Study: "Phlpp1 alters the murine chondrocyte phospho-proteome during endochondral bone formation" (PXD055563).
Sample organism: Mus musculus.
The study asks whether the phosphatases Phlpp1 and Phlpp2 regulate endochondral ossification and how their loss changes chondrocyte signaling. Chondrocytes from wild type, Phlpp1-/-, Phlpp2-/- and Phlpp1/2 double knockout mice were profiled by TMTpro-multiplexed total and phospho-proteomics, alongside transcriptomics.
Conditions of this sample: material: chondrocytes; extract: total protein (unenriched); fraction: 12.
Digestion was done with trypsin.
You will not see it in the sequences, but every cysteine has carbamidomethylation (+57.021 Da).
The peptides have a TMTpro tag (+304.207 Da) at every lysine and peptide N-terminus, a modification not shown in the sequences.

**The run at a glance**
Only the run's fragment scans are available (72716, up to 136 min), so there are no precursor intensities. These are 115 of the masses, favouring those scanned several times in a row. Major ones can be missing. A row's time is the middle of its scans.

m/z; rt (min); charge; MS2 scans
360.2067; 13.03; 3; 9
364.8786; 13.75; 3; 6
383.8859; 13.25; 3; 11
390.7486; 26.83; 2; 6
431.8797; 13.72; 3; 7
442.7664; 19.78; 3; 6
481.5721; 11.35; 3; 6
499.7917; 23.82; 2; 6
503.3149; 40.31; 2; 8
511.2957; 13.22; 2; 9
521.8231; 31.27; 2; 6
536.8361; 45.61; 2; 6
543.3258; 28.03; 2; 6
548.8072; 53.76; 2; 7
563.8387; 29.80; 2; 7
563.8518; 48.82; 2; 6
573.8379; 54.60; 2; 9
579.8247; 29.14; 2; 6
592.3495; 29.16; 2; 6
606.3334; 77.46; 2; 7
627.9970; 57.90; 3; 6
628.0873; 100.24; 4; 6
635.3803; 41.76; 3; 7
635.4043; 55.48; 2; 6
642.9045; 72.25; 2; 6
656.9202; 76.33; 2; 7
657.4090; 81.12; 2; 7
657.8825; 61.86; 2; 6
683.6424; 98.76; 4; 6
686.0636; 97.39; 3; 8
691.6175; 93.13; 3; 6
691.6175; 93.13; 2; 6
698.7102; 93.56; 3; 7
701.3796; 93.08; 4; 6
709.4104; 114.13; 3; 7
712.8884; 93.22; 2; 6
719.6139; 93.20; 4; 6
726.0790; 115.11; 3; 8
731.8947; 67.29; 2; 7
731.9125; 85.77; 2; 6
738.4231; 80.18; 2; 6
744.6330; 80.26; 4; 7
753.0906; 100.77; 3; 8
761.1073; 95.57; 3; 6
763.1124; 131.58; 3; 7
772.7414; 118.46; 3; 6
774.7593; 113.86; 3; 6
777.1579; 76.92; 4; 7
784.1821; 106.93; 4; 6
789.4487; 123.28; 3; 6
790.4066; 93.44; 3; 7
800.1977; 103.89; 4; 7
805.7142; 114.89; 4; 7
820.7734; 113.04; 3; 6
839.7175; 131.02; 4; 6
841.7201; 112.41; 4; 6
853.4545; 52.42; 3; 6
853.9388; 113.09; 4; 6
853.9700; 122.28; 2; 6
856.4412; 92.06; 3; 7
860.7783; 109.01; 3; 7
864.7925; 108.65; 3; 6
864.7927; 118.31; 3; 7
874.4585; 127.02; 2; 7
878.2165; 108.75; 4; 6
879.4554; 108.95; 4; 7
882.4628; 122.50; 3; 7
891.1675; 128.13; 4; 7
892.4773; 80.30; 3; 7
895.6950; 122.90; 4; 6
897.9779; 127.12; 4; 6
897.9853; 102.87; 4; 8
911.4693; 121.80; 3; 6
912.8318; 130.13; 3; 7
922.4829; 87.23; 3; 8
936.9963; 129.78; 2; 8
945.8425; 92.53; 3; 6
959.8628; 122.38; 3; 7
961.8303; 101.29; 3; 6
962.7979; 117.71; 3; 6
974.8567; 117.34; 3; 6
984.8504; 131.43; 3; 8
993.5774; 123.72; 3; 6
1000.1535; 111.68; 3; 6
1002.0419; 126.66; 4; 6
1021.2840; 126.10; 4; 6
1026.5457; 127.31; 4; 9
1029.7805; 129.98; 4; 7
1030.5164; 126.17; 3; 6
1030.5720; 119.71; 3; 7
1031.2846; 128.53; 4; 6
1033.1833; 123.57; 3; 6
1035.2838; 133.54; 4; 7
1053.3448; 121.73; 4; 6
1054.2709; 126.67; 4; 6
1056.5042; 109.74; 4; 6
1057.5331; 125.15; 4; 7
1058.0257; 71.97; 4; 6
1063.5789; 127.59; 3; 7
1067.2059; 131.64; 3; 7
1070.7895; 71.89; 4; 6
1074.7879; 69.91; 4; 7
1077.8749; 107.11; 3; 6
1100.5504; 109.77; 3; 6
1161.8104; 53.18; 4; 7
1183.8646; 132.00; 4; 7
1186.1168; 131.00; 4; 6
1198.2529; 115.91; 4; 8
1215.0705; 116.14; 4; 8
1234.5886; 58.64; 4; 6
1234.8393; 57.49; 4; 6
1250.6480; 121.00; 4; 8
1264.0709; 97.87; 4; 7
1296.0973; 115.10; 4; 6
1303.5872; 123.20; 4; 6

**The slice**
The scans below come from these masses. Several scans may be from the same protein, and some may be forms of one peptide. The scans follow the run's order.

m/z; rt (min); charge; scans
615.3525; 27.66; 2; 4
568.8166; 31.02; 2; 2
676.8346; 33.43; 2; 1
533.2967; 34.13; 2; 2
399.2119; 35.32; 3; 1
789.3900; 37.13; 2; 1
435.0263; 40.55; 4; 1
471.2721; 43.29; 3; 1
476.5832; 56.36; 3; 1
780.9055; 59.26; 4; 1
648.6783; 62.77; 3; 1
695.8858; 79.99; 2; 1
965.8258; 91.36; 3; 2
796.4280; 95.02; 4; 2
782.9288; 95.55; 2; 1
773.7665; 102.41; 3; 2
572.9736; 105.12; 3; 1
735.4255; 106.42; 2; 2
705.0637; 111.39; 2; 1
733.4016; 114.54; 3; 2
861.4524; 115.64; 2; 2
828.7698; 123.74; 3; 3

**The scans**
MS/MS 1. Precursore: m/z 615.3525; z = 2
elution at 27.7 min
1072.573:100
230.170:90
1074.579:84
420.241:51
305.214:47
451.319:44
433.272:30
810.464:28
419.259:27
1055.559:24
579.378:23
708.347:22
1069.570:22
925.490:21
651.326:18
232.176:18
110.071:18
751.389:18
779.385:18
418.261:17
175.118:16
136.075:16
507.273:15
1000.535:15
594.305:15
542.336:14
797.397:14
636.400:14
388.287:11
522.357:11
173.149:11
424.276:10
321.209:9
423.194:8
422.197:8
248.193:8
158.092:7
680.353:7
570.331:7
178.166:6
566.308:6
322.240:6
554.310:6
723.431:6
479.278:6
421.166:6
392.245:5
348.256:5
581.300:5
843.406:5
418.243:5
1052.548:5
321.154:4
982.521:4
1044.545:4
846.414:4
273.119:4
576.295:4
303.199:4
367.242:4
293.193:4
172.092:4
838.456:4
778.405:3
Sequence: DSSGGAK
Estimated probability: 0.99
Source protein: 5'-AMP-activated protein kinase subunit beta-1 (Prkab1, Q9R078)
Interpreted peaks:
| m/z | ion |
|---|---|
| 273.119 | internal SGGA |
| 305.214 | whole tag |
| 392.245 | a1 |
| 420.241 | b1 |
| 451.319 | y1 |
| 479.278 | a2 |
| 507.273 | b2 |
| 522.357 | y2 |
| 566.308 | a3 |
| 576.295 | b3-H2O |
| 579.378 | y3 |
| 594.305 | b3 |
| 636.400 | y4 |
| 651.326 | b4 |
| 680.353 | a5 |
| 708.347 | b5 |
| 723.431 | y5 |
| 751.389 | a6 |
| 779.385 | b6 |
| 810.464 | y6 |

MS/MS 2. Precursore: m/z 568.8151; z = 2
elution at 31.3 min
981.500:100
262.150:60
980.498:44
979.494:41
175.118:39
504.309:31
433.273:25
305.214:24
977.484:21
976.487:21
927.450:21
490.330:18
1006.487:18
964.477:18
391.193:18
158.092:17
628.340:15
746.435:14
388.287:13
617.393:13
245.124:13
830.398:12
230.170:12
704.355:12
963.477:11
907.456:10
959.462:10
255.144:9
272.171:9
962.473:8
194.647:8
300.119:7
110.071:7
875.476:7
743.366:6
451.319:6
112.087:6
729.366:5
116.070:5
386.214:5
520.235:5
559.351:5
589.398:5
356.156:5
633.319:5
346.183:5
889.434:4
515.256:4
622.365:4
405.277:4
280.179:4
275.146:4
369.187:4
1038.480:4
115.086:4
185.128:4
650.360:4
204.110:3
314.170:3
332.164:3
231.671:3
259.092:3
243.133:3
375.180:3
Sequence: QAIEESR
Estimated probability: 0.99
Source protein: OTU domain-containing protein 4 (Otud4, B2RRE7)
Interpreted peaks:
| m/z | ion |
|---|---|
| 112.087 | imm. R-NH3 |
| 158.092 | y1-NH3 |
| 175.118 | y1 |
| 245.124 | y2-NH3 |
| 262.150 | y2 |
| 305.214 | whole tag |
| 314.170 | internal AIE |
| 391.193 | y3 |
| 405.277 | a1 |
| 433.273 | b1 |
| 504.309 | b2 |
| 520.235 | y4 |
| 589.398 | a3 |
| 617.393 | b3 |
| 633.319 | y5 |
| 704.355 | y6 |
| 746.435 | b4 |
| 875.476 | b5 |

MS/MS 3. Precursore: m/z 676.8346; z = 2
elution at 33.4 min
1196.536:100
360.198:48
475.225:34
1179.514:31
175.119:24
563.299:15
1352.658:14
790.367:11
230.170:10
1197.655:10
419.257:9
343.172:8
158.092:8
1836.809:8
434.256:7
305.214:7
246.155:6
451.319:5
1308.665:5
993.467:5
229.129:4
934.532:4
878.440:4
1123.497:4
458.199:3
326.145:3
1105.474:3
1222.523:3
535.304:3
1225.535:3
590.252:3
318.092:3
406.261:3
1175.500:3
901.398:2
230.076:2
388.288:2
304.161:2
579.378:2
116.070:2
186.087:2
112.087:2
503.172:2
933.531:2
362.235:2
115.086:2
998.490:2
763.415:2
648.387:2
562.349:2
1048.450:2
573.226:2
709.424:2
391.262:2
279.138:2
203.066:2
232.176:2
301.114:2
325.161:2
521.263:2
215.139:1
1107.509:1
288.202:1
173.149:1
Sequence: EEISDDNAR
Estimated probability: 0.99
Source protein: Segment polarity protein dishevelled homolog DVL-2 (Dvl2, Q60838)
Interpreted peaks:
| m/z | ion |
|---|---|
| 112.087 | imm. R-NH3 |
| 158.092 | y1-NH3 |
| 175.119 | y1 |
| 186.087 | internal NA |
| 203.066 | internal SD |
| 229.129 | y2-NH3 |
| 230.076 | internal DN |
| 246.155 | y2 |
| 301.114 | internal DNA |
| 305.214 | whole tag |
| 318.092 | internal SDD |
| 343.172 | y3-NH3 |
| 360.198 | y3 |
| 406.261 | a1 |
| 434.256 | b1 |
| 458.199 | y4-NH3 |
| 475.225 | y4 |
| 535.304 | a2 |
| 563.299 | b2 |
| 573.226 | y5-NH3 |
| 590.252 | y5 |
| 648.387 | a3 |
| 763.415 | b4 |
| 790.367 | y7 |
| 878.440 | b5 |
| 901.398 | y8-H2O |
| 993.467 | b6 |
| 1107.509 | b7 |
| 1352.658 | precursor |

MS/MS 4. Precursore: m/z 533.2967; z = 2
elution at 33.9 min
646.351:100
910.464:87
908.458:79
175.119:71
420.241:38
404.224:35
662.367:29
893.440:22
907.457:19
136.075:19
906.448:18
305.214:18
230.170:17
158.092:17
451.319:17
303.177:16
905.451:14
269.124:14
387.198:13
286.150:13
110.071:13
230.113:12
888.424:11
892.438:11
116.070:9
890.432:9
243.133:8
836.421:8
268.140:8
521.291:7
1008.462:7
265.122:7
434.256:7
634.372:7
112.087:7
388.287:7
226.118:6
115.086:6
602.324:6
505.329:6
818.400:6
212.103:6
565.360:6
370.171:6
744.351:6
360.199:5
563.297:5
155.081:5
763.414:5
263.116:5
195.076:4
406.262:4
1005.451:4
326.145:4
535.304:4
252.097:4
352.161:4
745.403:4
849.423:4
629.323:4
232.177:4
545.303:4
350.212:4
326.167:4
Sequence: DLETGAR
Estimated probability: 0.75
Source protein: AT-rich interactive domain-containing protein 1B (Arid1b, E9Q4N7), if the peptide is right
Interpreted peaks:
| m/z | ion |
|---|---|
| 112.087 | imm. R-NH3 |
| 158.092 | y1-NH3 |
| 175.119 | y1 |
| 212.103 | internal TGA-H2O |
| 230.113 | internal TGA |
| 286.150 | y3-NH3 |
| 303.177 | y3 |
| 305.214 | whole tag |
| 387.198 | y4-NH3 |
| 404.224 | y4 |
| 420.241 | b1 |
| 505.329 | a2 |
| 629.323 | y6-NH3 |
| 634.372 | a3 |
| 646.351 | y6 |
| 662.367 | b3 |
| 745.403 | b4-H2O |
| 763.414 | b4 |

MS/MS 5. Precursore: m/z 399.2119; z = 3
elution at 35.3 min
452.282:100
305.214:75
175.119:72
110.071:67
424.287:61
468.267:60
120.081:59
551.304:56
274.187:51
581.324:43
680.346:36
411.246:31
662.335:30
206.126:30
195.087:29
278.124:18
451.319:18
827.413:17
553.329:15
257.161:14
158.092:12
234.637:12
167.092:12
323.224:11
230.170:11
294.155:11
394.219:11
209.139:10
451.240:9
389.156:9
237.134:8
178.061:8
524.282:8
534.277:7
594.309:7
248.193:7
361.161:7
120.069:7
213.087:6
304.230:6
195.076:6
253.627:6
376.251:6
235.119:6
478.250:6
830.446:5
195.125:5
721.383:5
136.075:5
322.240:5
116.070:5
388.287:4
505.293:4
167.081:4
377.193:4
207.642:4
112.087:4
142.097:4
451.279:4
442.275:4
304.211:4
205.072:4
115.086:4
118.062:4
Sequence: FEM[+15.9949]GHVR
Estimated probability: 0.99
Source protein: Procollagen-lysine,2-oxoglutarate 5-dioxygenase 1 (Plod1, Q9R0E2)
Interpreted peaks:
| m/z | ion |
|---|---|
| 110.071 | imm. H |
| 112.087 | imm. R-NH3 |
| 120.081 | imm. F |
| 158.092 | y1-NH3 |
| 167.092 | internal GH-CO |
| 175.119 | y1 |
| 195.087 | internal GH |
| 206.126 | y3²⁺ |
| 209.139 | internal HV-CO |
| 234.637 | y4²⁺ |
| 237.134 | internal HV |
| 257.161 | y2-NH3 |
| 274.187 | y2 |
| 294.155 | internal GHV |
| 305.214 | whole tag |
| 394.219 | y3-NH3 |
| 411.246 | y3 |
| 424.287 | a1 |
| 451.240 | y4-NH3 |
| 452.282 | b1 |
| 468.267 | y4 |
| 551.304 | y5-CH4SO |
| 553.329 | a2 |
| 581.324 | b2 |
| 680.346 | y6-CH4SO |
| 721.383 | b4-CH4SO |

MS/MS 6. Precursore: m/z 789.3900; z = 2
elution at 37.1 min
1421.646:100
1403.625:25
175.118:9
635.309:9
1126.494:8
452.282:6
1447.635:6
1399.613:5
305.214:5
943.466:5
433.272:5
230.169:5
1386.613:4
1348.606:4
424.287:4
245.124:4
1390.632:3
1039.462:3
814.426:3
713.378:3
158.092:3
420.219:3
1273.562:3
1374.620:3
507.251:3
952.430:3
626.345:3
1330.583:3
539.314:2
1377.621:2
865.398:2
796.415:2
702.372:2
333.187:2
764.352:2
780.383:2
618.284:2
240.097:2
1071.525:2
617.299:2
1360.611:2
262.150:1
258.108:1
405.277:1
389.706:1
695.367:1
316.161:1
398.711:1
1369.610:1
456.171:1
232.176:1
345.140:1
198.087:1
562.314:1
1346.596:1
Sequence: FSSSTEQSSASR
Estimated probability: 0.99
Source protein: Segment polarity protein dishevelled homolog DVL-2 (Dvl2, Q60838) (or a close relative)
Interpreted peaks:
| m/z | ion |
|---|---|
| 158.092 | y1-NH3 |
| 175.118 | y1 |
| 245.124 | y2-NH3 |
| 262.150 | y2 |
| 305.214 | whole tag |
| 316.161 | y3-NH3 |
| 333.187 | y3 |
| 345.140 | internal EQS |
| 420.219 | y4 |
| 424.287 | a1 |
| 452.282 | b1 |
| 507.251 | y5 |
| 539.314 | b2 |
| 617.299 | y6-H2O |
| 618.284 | y6-NH3 |
| 626.345 | b3 |
| 635.309 | y6 |
| 695.367 | b4-H2O |
| 713.378 | b4 |
| 764.352 | y7 |
| 780.383 | precursor-H2O²⁺ |
| 796.415 | b5-H2O |
| 814.426 | b5 |
| 865.398 | y8 |
| 943.466 | b6 |
| 952.430 | y9 |
| 1039.462 | y10 |
| 1071.525 | b7 |
| 1126.494 | y11 |

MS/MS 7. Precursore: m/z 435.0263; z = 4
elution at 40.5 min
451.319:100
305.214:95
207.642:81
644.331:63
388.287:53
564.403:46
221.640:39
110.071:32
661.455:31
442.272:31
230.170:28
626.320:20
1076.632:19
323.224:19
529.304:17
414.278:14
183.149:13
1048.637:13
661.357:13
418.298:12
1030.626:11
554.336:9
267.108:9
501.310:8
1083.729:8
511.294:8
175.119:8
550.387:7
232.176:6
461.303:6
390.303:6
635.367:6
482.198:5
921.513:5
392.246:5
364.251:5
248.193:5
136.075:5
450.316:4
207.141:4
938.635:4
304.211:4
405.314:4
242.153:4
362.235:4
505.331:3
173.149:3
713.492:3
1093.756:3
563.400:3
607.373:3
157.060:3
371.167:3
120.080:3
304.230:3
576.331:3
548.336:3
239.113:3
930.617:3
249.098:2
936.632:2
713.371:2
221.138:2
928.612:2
Sequence: HSDKPLK
Estimated probability: 0.99
Source protein: Tyrosine-protein kinase BAZ1B (Baz1b, Q9Z277)
Interpreted peaks:
| m/z | ion |
|---|---|
| 110.071 | imm. H |
| 221.640 | b1²⁺ |
| 305.214 | whole tag |
| 414.278 | a1 |
| 442.272 | b1 |
| 451.319 | y1 |
| 501.310 | a2 |
| 511.294 | b2-H2O |
| 529.304 | b2 |
| 548.336 | internal DK |
| 564.403 | y2 |
| 626.320 | b3-H2O |
| 635.367 | internal SDK |
| 644.331 | b3 |
| 661.455 | y3 |
| 1048.637 | a4 |
| 1076.632 | b4 |
| 1093.756 | y4 |

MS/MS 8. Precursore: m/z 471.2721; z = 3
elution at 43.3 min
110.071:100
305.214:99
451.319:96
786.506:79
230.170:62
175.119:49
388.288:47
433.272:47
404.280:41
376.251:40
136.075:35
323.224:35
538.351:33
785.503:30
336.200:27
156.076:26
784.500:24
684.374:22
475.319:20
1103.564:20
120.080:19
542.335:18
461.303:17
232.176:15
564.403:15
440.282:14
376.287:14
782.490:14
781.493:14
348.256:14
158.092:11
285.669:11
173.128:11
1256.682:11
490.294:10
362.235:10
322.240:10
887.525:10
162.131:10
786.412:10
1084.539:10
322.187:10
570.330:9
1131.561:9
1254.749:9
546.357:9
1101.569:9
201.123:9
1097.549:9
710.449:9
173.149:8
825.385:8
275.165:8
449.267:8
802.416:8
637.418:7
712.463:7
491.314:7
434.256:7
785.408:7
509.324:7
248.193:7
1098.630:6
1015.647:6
Sequence: unassigned

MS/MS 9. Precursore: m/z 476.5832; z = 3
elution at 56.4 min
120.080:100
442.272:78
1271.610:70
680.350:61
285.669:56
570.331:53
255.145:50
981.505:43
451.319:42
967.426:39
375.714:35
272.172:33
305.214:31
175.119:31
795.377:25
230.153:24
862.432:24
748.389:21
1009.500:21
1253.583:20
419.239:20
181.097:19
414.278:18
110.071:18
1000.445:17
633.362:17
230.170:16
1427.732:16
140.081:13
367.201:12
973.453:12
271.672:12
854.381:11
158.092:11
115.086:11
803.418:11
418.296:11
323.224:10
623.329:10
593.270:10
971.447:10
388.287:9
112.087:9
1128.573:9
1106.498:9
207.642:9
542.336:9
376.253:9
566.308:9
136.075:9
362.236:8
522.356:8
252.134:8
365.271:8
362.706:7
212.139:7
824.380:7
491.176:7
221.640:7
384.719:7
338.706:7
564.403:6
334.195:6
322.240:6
Sequence: RGDDGGFFPR
Estimated probability: 0.99
Source protein: Transmembrane 9 superfamily member 1 (Tm9sf1, Q9DBU0)
Interpreted peaks:
| m/z | ion |
|---|---|
| 112.087 | imm. R-NH3 |
| 120.080 | imm. F |
| 158.092 | y1-NH3 |
| 175.119 | y1 |
| 255.145 | y2-NH3 |
| 272.172 | y2 |
| 305.214 | whole tag |
| 419.239 | y3 |
| 566.308 | y4 |
| 623.329 | y5 |
| 633.362 | b3 |
| 680.350 | y6 |
| 748.389 | b4 |
| 795.377 | y7 |
| 862.432 | b6 |
| 967.426 | y9 |
| 981.505 | a7 |
| 1009.500 | b7 |
| 1427.732 | precursor |

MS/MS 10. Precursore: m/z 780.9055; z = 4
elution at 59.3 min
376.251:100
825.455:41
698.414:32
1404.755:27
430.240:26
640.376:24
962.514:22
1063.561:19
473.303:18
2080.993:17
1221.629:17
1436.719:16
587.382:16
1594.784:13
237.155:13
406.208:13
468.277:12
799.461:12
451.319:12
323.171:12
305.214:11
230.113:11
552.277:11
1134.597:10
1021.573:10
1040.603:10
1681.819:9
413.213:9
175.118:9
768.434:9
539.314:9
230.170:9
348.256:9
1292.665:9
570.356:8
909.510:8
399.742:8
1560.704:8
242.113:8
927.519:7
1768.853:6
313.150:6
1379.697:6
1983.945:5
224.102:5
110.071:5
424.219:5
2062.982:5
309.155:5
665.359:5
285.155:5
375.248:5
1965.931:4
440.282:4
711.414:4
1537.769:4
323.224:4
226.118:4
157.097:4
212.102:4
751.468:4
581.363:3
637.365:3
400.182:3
Sequence: APPQTQLPSGASSGTGSASATHGGAPLPGTR
Estimated probability: 0.99
Source protein: Large proline-rich protein BAG6 (Bag6, Q9Z1R2)
Interpreted peaks:
| m/z | ion |
|---|---|
| 110.071 | imm. H |
| 175.118 | y1 |
| 212.102 | internal QT-H2O |
| 224.102 | internal PSG-H2O |
| 226.118 | internal PQ |
| 230.113 | internal QT |
| 242.113 | internal PSG |
| 305.214 | whole tag |
| 313.150 | internal PSGA |
| 323.171 | internal PPQ |
| 348.256 | a1 |
| 376.251 | b1 |
| 400.182 | internal PSGAS |
| 413.213 | y4-NH3 |
| 424.219 | internal PPQT |
| 430.240 | y4 |
| 473.303 | b2 |
| 552.277 | internal PPQTQ |
| 570.356 | b3 |
| 640.376 | y6 |
| 665.359 | internal PPQTQL |
| 698.414 | b4 |
| 711.414 | y7 |
| 768.434 | y8 |
| 799.461 | b5 |
| 825.455 | y9 |
| 909.510 | b6-H2O |
| 927.519 | b6 |
| 962.514 | y10 |
| 1040.603 | b7 |
| 1063.561 | y11 |
| 1134.597 | y12 |
| 1221.629 | y13 |
| 1292.665 | y14 |
| 1379.697 | y15 |
| 1436.719 | y16 |
| 1537.769 | y17 |
| 1594.784 | y18 |
| 1681.819 | y19 |
| 1768.853 | y20 |
| 1965.931 | y23-H2O |
| 1983.945 | y23 |
| 2062.982 | y24-H2O |
| 2080.993 | y24 |

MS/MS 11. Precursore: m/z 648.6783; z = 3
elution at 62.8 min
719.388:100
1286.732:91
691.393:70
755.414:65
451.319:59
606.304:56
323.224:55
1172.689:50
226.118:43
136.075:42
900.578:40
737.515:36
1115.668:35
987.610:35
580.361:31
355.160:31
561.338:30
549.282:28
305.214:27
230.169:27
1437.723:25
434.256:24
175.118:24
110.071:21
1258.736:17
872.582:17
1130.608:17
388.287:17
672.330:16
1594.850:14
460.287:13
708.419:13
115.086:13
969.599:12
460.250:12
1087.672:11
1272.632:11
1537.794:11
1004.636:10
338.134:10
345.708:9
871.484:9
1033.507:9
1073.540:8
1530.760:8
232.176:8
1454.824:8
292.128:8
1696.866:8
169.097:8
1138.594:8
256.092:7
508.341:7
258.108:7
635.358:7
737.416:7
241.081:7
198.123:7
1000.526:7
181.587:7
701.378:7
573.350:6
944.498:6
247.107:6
Sequence: EN[+0.9840]GLPQEYQEK
Estimated probability: 0.99
Source protein: Gamma-glutamylcyclotransferase (Ggct, Q9D7X8)
Interpreted peaks:
| m/z | ion |
|---|---|
| 136.075 | imm. Y |
| 305.214 | whole tag |
| 345.708 | y3-H2O²⁺ |
| 355.160 | internal PQE |
| 434.256 | b1 |
| 451.319 | y1 |
| 549.282 | b2 |
| 580.361 | y2 |
| 606.304 | b3 |
| 691.393 | y3-NH3 |
| 701.378 | b4-H2O |
| 708.419 | y3 |
| 719.388 | b4 |
| 871.484 | y4 |
| 944.498 | b6 |
| 1000.526 | y5 |
| 1073.540 | b7 |

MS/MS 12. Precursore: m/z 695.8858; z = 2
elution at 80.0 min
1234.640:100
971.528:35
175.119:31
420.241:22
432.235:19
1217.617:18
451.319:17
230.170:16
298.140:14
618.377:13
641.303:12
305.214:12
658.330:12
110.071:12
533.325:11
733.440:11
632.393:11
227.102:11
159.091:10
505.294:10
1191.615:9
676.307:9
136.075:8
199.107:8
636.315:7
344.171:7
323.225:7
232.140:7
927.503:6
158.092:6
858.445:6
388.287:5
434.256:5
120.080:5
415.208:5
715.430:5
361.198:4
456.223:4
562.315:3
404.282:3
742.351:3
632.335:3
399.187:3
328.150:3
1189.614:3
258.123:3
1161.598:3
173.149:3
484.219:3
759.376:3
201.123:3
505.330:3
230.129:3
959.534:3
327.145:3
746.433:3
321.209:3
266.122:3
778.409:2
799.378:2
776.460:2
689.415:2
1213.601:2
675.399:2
Sequence: DIVTPEAWR
Estimated probability: 0.99
Source protein: AT-rich interactive domain-containing protein 1B (Arid1b, E9Q4N7)
Interpreted peaks:
| m/z | ion |
|---|---|
| 158.092 | y1-NH3 |
| 159.091 | imm. W |
| 175.119 | y1 |
| 298.140 | internal PEA |
| 305.214 | whole tag |
| 328.150 | internal TPE |
| 344.171 | y2-NH3 |
| 361.198 | y2 |
| 399.187 | internal TPEA |
| 415.208 | y3-NH3 |
| 420.241 | b1 |
| 432.235 | y3 |
| 484.219 | internal PEAW |
| 505.330 | a2 |
| 533.325 | b2 |
| 632.393 | b3 |
| 641.303 | y5-NH3 |
| 658.330 | y5 |
| 715.430 | b4-H2O |
| 733.440 | b4 |
| 742.351 | y6-NH3 |
| 759.376 | y6 |
| 858.445 | y7 |
| 959.534 | b6 |
| 971.528 | y8 |

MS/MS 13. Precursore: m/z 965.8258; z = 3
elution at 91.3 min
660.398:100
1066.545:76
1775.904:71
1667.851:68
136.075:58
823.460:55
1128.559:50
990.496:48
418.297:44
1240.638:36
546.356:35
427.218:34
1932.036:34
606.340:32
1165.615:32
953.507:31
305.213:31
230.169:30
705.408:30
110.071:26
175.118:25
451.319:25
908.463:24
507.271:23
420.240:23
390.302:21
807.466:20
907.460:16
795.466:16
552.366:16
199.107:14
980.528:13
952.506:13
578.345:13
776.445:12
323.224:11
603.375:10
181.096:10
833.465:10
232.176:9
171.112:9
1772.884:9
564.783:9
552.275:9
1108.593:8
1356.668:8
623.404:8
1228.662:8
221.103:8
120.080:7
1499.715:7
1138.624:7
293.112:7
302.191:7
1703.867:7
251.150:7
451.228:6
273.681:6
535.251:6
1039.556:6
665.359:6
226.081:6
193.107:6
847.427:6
Sequence: IQGGYENVPTIDIHM[+15.9949]NQITFER
Estimated probability: 0.99
Source protein: Procollagen-lysine,2-oxoglutarate 5-dioxygenase 1 (Plod1, Q9R0E2)
Interpreted peaks:
| m/z | ion |
|---|---|
| 110.071 | imm. H |
| 120.080 | imm. F |
| 136.075 | imm. Y |
| 175.118 | y1 |
| 305.213 | whole tag |
| 390.302 | a1 |
| 418.297 | b1 |
| 427.218 | internal PTID |
| 451.228 | y3 |
| 535.251 | y4-NH3 |
| 546.356 | b2 |
| 552.275 | y4 |
| 603.375 | b3 |
| 660.398 | b4 |
| 665.359 | y5 |
| 795.466 | a5 |
| 823.460 | b5 |
| 907.460 | y7 |
| 952.506 | b6 |
| 990.496 | y8-CH4SO |
| 1066.545 | b7 |
| 1165.615 | b8 |
| 1240.638 | y10-CH4SO |

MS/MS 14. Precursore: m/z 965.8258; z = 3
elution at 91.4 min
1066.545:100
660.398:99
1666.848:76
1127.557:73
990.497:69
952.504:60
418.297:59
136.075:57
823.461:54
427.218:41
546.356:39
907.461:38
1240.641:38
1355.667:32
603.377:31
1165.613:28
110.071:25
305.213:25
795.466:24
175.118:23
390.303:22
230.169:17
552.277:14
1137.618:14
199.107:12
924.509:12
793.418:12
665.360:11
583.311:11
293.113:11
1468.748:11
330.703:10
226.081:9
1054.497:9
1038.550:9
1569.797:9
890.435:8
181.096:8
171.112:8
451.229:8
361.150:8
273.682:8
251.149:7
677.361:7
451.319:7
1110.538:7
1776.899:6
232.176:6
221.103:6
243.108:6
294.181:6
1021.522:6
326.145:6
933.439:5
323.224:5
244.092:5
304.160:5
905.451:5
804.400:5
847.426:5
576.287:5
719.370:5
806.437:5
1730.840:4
The same precursor as scan 13 and at about the same time. The peaks in common include that scan's b6, b7, b8, y1, y3, y4, y5 and y7.
Sequence: IQGGYENVPTIDIHM[+15.9949]NQITFER
Estimated probability: 0.99
Source protein: Procollagen-lysine,2-oxoglutarate 5-dioxygenase 1 (Plod1, Q9R0E2)
Interpreted peaks:
| m/z | ion |
|---|---|
| 110.071 | imm. H |
| 136.075 | imm. Y |
| 171.112 | internal PT-CO |
| 175.118 | y1 |
| 181.096 | internal PT-H2O |
| 199.107 | internal PT |
| 226.081 | internal EN-H2O |
| 243.108 | internal NQ |
| 244.092 | internal EN |
| 251.149 | internal IH |
| 293.113 | internal YE |
| 304.160 | y2 |
| 305.213 | whole tag |
| 390.303 | a1 |
| 418.297 | b1 |
| 427.218 | internal PTID |
| 451.229 | y3 |
| 546.356 | b2 |
| 552.277 | y4 |
| 603.377 | b3 |
| 660.398 | b4 |
| 665.360 | y5 |
| 677.361 | internal PTIDIH |
| 793.418 | y6 |
| 795.466 | a5 |
| 806.437 | b5-NH3 |
| 823.461 | b5 |
| 890.435 | y7-NH3 |
| 907.461 | y7 |
| 924.509 | a6 |
| 952.504 | b6 |
| 990.497 | y8-CH4SO |
| 1038.550 | a7 |
| 1054.497 | y8 |
| 1066.545 | b7 |
| 1127.557 | y9-CH4SO |
| 1137.618 | a8 |
| 1165.613 | b8 |
| 1240.641 | y10-CH4SO |
| 1355.667 | y11-CH4SO |
| 1468.748 | y12-CH4SO |
| 1569.797 | y13-CH4SO |
| 1666.848 | y14-CH4SO |
| 1730.840 | y14 |

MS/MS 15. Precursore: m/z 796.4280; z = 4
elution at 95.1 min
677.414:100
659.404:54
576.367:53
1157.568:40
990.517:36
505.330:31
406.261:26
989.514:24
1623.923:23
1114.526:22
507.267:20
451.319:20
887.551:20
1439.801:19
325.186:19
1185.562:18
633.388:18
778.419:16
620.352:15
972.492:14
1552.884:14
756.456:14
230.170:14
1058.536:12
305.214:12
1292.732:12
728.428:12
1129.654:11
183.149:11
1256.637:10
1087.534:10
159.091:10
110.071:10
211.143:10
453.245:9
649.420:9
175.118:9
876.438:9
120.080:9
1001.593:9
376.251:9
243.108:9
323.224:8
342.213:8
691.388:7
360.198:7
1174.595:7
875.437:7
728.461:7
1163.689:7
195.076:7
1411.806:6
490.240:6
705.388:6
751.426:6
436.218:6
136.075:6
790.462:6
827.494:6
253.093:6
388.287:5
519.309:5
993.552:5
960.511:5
Sequence: APEKEEFLAWQHDLEANDK
Estimated probability: 0.99
Source protein: 5'-AMP-activated protein kinase subunit beta-1 (Prkab1, Q9R078)
Interpreted peaks:
| m/z | ion |
|---|---|
| 110.071 | imm. H |
| 120.080 | imm. F |
| 159.091 | imm. W |
| 305.214 | whole tag |
| 376.251 | b1 |
| 451.319 | y1 |
| 751.426 | y4 |
| 993.552 | y6 |
| 1163.689 | b5 |
| 1292.732 | b6 |
| 1411.806 | a7 |
| 1439.801 | b7 |
| 1552.884 | b8 |
| 1623.923 | b9 |

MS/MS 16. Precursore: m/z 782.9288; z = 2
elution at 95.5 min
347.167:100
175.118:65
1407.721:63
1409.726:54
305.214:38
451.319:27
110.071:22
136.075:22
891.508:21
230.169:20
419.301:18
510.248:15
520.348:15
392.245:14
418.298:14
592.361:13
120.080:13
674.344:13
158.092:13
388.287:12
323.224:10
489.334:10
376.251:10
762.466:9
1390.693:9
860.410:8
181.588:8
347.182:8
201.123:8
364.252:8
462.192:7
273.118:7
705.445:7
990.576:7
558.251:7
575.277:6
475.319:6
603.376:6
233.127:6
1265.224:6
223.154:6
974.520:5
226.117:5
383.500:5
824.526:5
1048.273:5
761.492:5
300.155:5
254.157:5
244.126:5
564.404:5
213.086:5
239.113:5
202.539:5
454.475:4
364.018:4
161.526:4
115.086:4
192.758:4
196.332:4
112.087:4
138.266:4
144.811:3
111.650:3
Sequence: SLSLGEVLDGDR
Estimated probability: 0.99
Source protein: Transmembrane 9 superfamily member 1 (Tm9sf1, Q9DBU0)
Interpreted peaks:
| m/z | ion |
|---|---|
| 112.087 | imm. R-NH3 |
| 158.092 | y1-NH3 |
| 175.118 | y1 |
| 273.118 | y2-NH3 |
| 300.155 | internal LGE |
| 305.214 | whole tag |
| 347.167 | y3 |
| 364.252 | a1 |
| 392.245 | b1 |
| 462.192 | y4 |
| 558.251 | y5-NH3 |
| 575.277 | y5 |
| 592.361 | b3 |
| 674.344 | y6 |
| 705.445 | b4 |
| 762.466 | b5 |
| 860.410 | y8 |
| 891.508 | b6 |
| 990.576 | b7 |

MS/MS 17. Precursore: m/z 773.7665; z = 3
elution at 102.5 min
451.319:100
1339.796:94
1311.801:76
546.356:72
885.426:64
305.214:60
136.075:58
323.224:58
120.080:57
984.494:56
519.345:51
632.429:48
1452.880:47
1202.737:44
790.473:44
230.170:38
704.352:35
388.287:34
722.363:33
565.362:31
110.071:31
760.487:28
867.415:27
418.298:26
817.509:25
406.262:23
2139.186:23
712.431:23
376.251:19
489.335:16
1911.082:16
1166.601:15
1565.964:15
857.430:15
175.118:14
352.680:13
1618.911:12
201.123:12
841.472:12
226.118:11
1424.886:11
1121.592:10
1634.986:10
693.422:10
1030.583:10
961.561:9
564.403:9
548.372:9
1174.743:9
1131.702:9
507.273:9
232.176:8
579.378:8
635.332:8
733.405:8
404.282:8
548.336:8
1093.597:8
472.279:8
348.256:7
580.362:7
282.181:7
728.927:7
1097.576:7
Sequence: SDQSYVISFVVPNQK
Estimated probability: 0.99
Source protein: Long-chain-fatty-acid--CoA ligase 4 (Acsl4, Q9QUJ7)
Interpreted peaks:
| m/z | ion |
|---|---|
| 120.080 | imm. F |
| 136.075 | imm. Y |
| 305.214 | whole tag |
| 451.319 | y1 |
| 507.273 | b2 |
| 579.378 | y2 |
| 635.332 | b3 |
| 693.422 | y3 |
| 704.352 | b4-H2O |
| 722.363 | b4 |
| 790.473 | y4 |
| 857.430 | a5 |
| 867.415 | b5-H2O |
| 885.426 | b5 |
| 984.494 | b6 |
| 1097.576 | b7 |
| 1166.601 | b8-H2O |
Apparently also in the isolation window: TLLQGSGCLAGIYLEDSKEK [z=4] - b2 519.345, y2 580.362, b3 632.429, b4 760.487, b5 817.509, b7 961.561, b8 1121.592

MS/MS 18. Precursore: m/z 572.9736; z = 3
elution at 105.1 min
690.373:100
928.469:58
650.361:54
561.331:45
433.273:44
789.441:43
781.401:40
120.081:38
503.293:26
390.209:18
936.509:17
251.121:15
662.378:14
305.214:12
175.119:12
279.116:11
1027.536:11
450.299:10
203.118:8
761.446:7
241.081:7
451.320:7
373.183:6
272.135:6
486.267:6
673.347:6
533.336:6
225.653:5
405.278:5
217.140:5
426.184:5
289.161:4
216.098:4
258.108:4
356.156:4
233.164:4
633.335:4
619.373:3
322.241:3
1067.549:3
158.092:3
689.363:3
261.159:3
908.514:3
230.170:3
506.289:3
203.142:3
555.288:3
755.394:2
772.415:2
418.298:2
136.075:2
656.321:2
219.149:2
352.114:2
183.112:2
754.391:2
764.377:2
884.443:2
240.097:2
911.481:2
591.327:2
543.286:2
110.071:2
Sequence: QQEVFMFLTNR
Estimated probability: 0.99
Source protein: Procollagen-lysine,2-oxoglutarate 5-dioxygenase 1 (Plod1, Q9R0E2)
Interpreted peaks:
| m/z | ion |
|---|---|
| 120.081 | imm. F |
| 158.092 | y1-NH3 |
| 175.119 | y1 |
| 216.098 | internal TN |
| 233.164 | internal FL-CO |
| 240.097 | internal QE-H2O |
| 251.121 | internal FM-CO |
| 258.108 | internal QE |
| 261.159 | internal FL |
| 272.135 | y2-NH3 |
| 279.116 | internal FM |
| 289.161 | y2 |
| 305.214 | whole tag |
| 373.183 | y3-NH3 |
| 390.209 | y3 |
| 405.278 | a1 |
| 426.184 | internal FMF |
| 433.273 | b1 |
| 486.267 | y4-NH3 |
| 503.293 | y4 |
| 533.336 | a2 |
| 561.331 | b2 |
| 633.335 | y5-NH3 |
| 650.361 | y5 |
| 662.378 | a3 |
| 673.347 | b3-NH3 |
| 690.373 | b3 |
| 761.446 | a4 |
| 764.377 | y6-NH3 |
| 772.415 | b4-NH3 |
| 781.401 | y6 |
| 789.441 | b4 |
| 908.514 | a5 |
| 928.469 | y7 |
| 936.509 | b5 |
| 1027.536 | y8 |
| 1067.549 | b6 |

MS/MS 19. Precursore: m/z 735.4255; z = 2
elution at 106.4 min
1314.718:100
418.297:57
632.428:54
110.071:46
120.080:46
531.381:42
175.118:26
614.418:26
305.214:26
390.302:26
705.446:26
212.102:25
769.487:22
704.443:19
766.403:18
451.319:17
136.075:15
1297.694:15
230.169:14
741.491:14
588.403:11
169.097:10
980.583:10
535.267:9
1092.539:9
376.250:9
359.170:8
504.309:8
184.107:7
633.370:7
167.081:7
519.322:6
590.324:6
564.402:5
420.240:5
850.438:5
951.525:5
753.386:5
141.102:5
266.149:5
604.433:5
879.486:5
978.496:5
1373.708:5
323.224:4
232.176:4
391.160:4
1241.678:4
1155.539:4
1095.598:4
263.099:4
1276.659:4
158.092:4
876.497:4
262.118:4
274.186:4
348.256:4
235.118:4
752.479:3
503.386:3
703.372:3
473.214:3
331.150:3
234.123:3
Sequence: AQFDLAFVVR
Estimated probability: 0.99
Source protein: Procollagen-lysine,2-oxoglutarate 5-dioxygenase 1 (Plod1, Q9R0E2)
Interpreted peaks:
| m/z | ion |
|---|---|
| 120.080 | imm. F |
| 158.092 | y1-NH3 |
| 175.118 | y1 |
| 274.186 | y2 |
| 305.214 | whole tag |
| 348.256 | a1 |
| 376.250 | b1 |
| 504.309 | b2 |
| 633.370 | b3-H2O |
| 704.443 | y6 |
| 766.403 | b4 |
| 879.486 | b5 |

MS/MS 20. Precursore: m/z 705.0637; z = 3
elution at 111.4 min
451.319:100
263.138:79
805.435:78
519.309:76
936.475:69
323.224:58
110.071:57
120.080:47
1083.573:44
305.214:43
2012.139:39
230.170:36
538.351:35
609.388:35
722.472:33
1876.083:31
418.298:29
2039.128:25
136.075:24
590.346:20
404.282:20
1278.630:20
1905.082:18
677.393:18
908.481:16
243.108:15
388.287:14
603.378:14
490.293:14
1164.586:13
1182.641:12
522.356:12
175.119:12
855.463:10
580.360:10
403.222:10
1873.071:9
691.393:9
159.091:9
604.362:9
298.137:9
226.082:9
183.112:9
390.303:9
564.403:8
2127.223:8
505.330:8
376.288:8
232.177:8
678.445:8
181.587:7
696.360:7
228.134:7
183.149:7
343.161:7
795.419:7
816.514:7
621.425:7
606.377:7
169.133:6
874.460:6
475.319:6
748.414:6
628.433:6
Sequence: IGN[+0.9840]TGGMLDNILASK
Estimated probability: 0.99
Source protein: ATP-citrate synthase (Acly, Q91V92)
Interpreted peaks:
| m/z | ion |
|---|---|
| 305.214 | whole tag |
| 343.161 | internal LDN |
| 390.303 | a1 |
| 418.298 | b1 |
| 451.319 | y1 |
| 475.319 | b2 |
| 538.351 | y2 |
| 590.346 | b3 |
| 609.388 | y3 |
| 691.393 | b4 |
| 722.472 | y4 |
| 748.414 | b5 |
| 805.435 | b6 |
| 908.481 | a7 |
| 936.475 | b7 |
| 1164.586 | b9 |
| 1278.630 | b10 |

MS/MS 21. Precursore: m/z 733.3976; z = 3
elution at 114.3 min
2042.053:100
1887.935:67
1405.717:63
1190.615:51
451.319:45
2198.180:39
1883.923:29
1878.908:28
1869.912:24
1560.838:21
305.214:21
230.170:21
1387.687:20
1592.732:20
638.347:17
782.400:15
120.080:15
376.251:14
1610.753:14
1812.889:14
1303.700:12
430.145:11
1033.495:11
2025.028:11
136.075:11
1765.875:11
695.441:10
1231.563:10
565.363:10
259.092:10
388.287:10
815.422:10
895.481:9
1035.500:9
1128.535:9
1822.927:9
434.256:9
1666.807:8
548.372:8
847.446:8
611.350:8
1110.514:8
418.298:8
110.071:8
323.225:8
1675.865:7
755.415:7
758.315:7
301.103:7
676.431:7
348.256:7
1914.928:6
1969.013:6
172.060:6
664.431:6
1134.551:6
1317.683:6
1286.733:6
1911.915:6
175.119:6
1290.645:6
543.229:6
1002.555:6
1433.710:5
Sequence: AFDSGIIPMEFVNK and a sodium ion in place of a proton (+21.982 Da), position not fixed by the fragments
Estimated probability: 0.90
Source protein: ATP-citrate synthase (Acly, Q91V92)
Interpreted peaks:
| m/z | ion |
|---|---|
| 120.080 | imm. F |
| 305.214 | whole tag |
| 348.256 | a1 |
| 376.251 | b1 |
| 451.319 | y1 |
| 565.363 | y2 |
| 638.347 | b3 |
| 664.431 | y3 |
| 782.400 | b5 |
| 895.481 | b6 |
| 1190.615 | y7 |
| 1303.700 | y8 |
| 1387.687 | b10 |
| 1560.838 | y11 |
| 1675.865 | y12 |
| 1822.927 | y13 |
| 2198.180 | precursor |

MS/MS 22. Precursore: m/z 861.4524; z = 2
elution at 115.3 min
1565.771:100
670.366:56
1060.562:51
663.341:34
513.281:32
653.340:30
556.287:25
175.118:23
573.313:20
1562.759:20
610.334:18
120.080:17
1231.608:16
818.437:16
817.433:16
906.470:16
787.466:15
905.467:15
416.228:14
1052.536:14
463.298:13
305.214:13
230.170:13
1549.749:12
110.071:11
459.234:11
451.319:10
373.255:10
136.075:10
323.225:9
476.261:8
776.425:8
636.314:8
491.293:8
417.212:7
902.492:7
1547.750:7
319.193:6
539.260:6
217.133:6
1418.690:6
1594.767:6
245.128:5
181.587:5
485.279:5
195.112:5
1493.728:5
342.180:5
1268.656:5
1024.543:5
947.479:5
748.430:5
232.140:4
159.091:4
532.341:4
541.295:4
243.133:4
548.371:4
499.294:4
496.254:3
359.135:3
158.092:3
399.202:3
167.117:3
Sequence: WGDIEFPPPFGR
Estimated probability: 0.99
Source protein: ATP-citrate synthase (Acly, Q91V92)
Interpreted peaks:
| m/z | ion |
|---|---|
| 120.080 | imm. F |
| 158.092 | y1-NH3 |
| 159.091 | imm. W |
| 175.118 | y1 |
| 232.140 | y2 |
| 305.214 | whole tag |
| 342.180 | internal FPP |
| 399.202 | internal PPFG |
| 459.234 | y4-NH3 |
| 463.298 | a1 |
| 476.261 | y4 |
| 491.293 | b1 |
| 496.254 | internal PPPFG |
| 556.287 | y5-NH3 |
| 573.313 | y5 |
| 653.340 | y6-NH3 |
| 663.341 | b3 |
| 670.366 | y6 |
| 748.430 | a4 |
| 776.425 | b4 |
| 817.433 | y7 |
| 818.437 | y7+i |
| 905.467 | b5 |
| 906.470 | b5+i |
| 1024.543 | a6 |
| 1052.536 | b6 |
| 1231.608 | y11 |

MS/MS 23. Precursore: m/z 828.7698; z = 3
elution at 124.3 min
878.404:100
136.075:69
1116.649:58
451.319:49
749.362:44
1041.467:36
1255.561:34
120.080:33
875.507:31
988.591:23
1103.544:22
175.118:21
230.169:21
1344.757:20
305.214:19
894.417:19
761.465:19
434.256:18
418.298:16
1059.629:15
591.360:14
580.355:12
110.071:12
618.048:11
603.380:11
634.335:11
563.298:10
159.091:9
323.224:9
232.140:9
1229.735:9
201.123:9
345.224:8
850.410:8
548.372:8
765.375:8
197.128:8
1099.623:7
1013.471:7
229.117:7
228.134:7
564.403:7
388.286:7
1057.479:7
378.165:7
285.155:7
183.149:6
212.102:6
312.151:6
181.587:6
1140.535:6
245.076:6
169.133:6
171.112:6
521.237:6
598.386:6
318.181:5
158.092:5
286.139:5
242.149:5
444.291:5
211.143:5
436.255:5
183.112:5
Sequence: EEADEYVDIGALNGIFVLGR
Estimated probability: 0.99
Source protein: ATP-citrate synthase (Acly, Q91V92)
Interpreted peaks:
| m/z | ion |
|---|---|
| 120.080 | imm. F |
| 136.075 | imm. Y |
| 158.092 | y1-NH3 |
| 171.112 | internal IG |
| 175.118 | y1 |
| 201.123 | internal DI-CO |
| 228.134 | internal LN |
| 229.117 | internal DI |
| 232.140 | y2 |
| 242.149 | internal IGA |
| 245.076 | internal DE |
| 285.155 | internal LNG |
| 286.139 | internal DIG |
| 305.214 | whole tag |
| 318.181 | internal GIF |
| 345.224 | y3 |
| 378.165 | internal YVD |
| 434.256 | b1 |
| 444.291 | y4 |
| 563.298 | b2 |
| 591.360 | y5 |
| 634.335 | b3 |
| 749.362 | b4 |
| 761.465 | y7 |
| 850.410 | a5 |
| 875.507 | y8 |
| 878.404 | b5 |
| 988.591 | y9 |
| 1013.471 | a6 |
| 1041.467 | b6 |
| 1059.629 | y10 |
| 1099.623 | y11-NH3 |
| 1116.649 | y11 |
| 1140.535 | b7 |
| 1229.735 | y12 |
| 1255.561 | b8 |
| 1344.757 | y13 |

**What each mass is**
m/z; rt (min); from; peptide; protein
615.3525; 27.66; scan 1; DSSGGAK; Prkab1
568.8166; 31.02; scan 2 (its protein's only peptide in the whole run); QAIEESR; Otud4 (rests on one peptide)
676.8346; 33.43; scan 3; EEISDDNAR; Dvl2
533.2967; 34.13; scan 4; DLETGAR (uncertain); Arid1b, if the peptide is right
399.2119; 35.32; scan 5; FEM[+15.9949]GHVR; Plod1
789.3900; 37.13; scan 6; FSSSTEQSSASR; Dvl2 (or a close relative)
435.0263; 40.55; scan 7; HSDKPLK; Baz1b
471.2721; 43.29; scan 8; no label; -
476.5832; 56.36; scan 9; RGDDGGFFPR; Tm9sf1
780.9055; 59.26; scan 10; APPQTQLPSGASSGTGSASATHGGAPLPGTR; Bag6
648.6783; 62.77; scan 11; EN[+0.9840]GLPQEYQEK; Ggct
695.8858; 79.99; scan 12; DIVTPEAWR; Arid1b
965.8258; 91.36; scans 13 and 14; IQGGYENVPTIDIHM[+15.9949]NQITFER; Plod1
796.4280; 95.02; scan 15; APEKEEFLAWQHDLEANDK; Prkab1
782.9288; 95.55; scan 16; SLSLGEVLDGDR; Tm9sf1
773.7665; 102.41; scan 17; SDQSYVISFVVPNQK; Acsl4
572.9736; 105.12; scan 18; QQEVFMFLTNR; Plod1
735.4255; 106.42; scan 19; AQFDLAFVVR; Plod1
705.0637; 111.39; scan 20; IGN[+0.9840]TGGMLDNILASK; Acly
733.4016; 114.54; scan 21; AFDSGIIPMEFVNK plus a sodium ion in place of a proton (+21.982 Da), site not determined; Acly
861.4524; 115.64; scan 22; WGDIEFPPPFGR; Acly
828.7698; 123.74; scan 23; EEADEYVDIGALNGIFVLGR; Acly

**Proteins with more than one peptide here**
- Scans 1 and 15: 2 peptides of 5'-AMP-activated protein kinase subunit beta-1 (Prkab1, Q9R078). These scans cover residues 23-29 and 54-72 of its 270 residues.
- Scans 3 and 6: 2 peptides of Segment polarity protein dishevelled homolog DVL-2 (Dvl2, Q60838). These scans cover residues 69-77 and 220-231 of its 736 residues. 1 of the peptides could also come from a close relative.
- Scans 5, 13, 14, 18 and 19: 4 peptides of Procollagen-lysine,2-oxoglutarate 5-dioxygenase 1 (Plod1, Q9R0E2). These scans cover residues 222-228, 490-500, 590-611 and 636-645 of its 728 residues.
- Scans 9 and 16: 2 peptides of Transmembrane 9 superfamily member 1 (Tm9sf1, Q9DBU0). These scans cover residues 76-87 and 221-230 of its 606 residues.
- Scans 20, 21, 22 and 23: 4 peptides of ATP-citrate synthase (Acly, Q91V92). These scans cover residues 233-244, 626-640, 939-952 and 1036-1055 of its 1091 residues.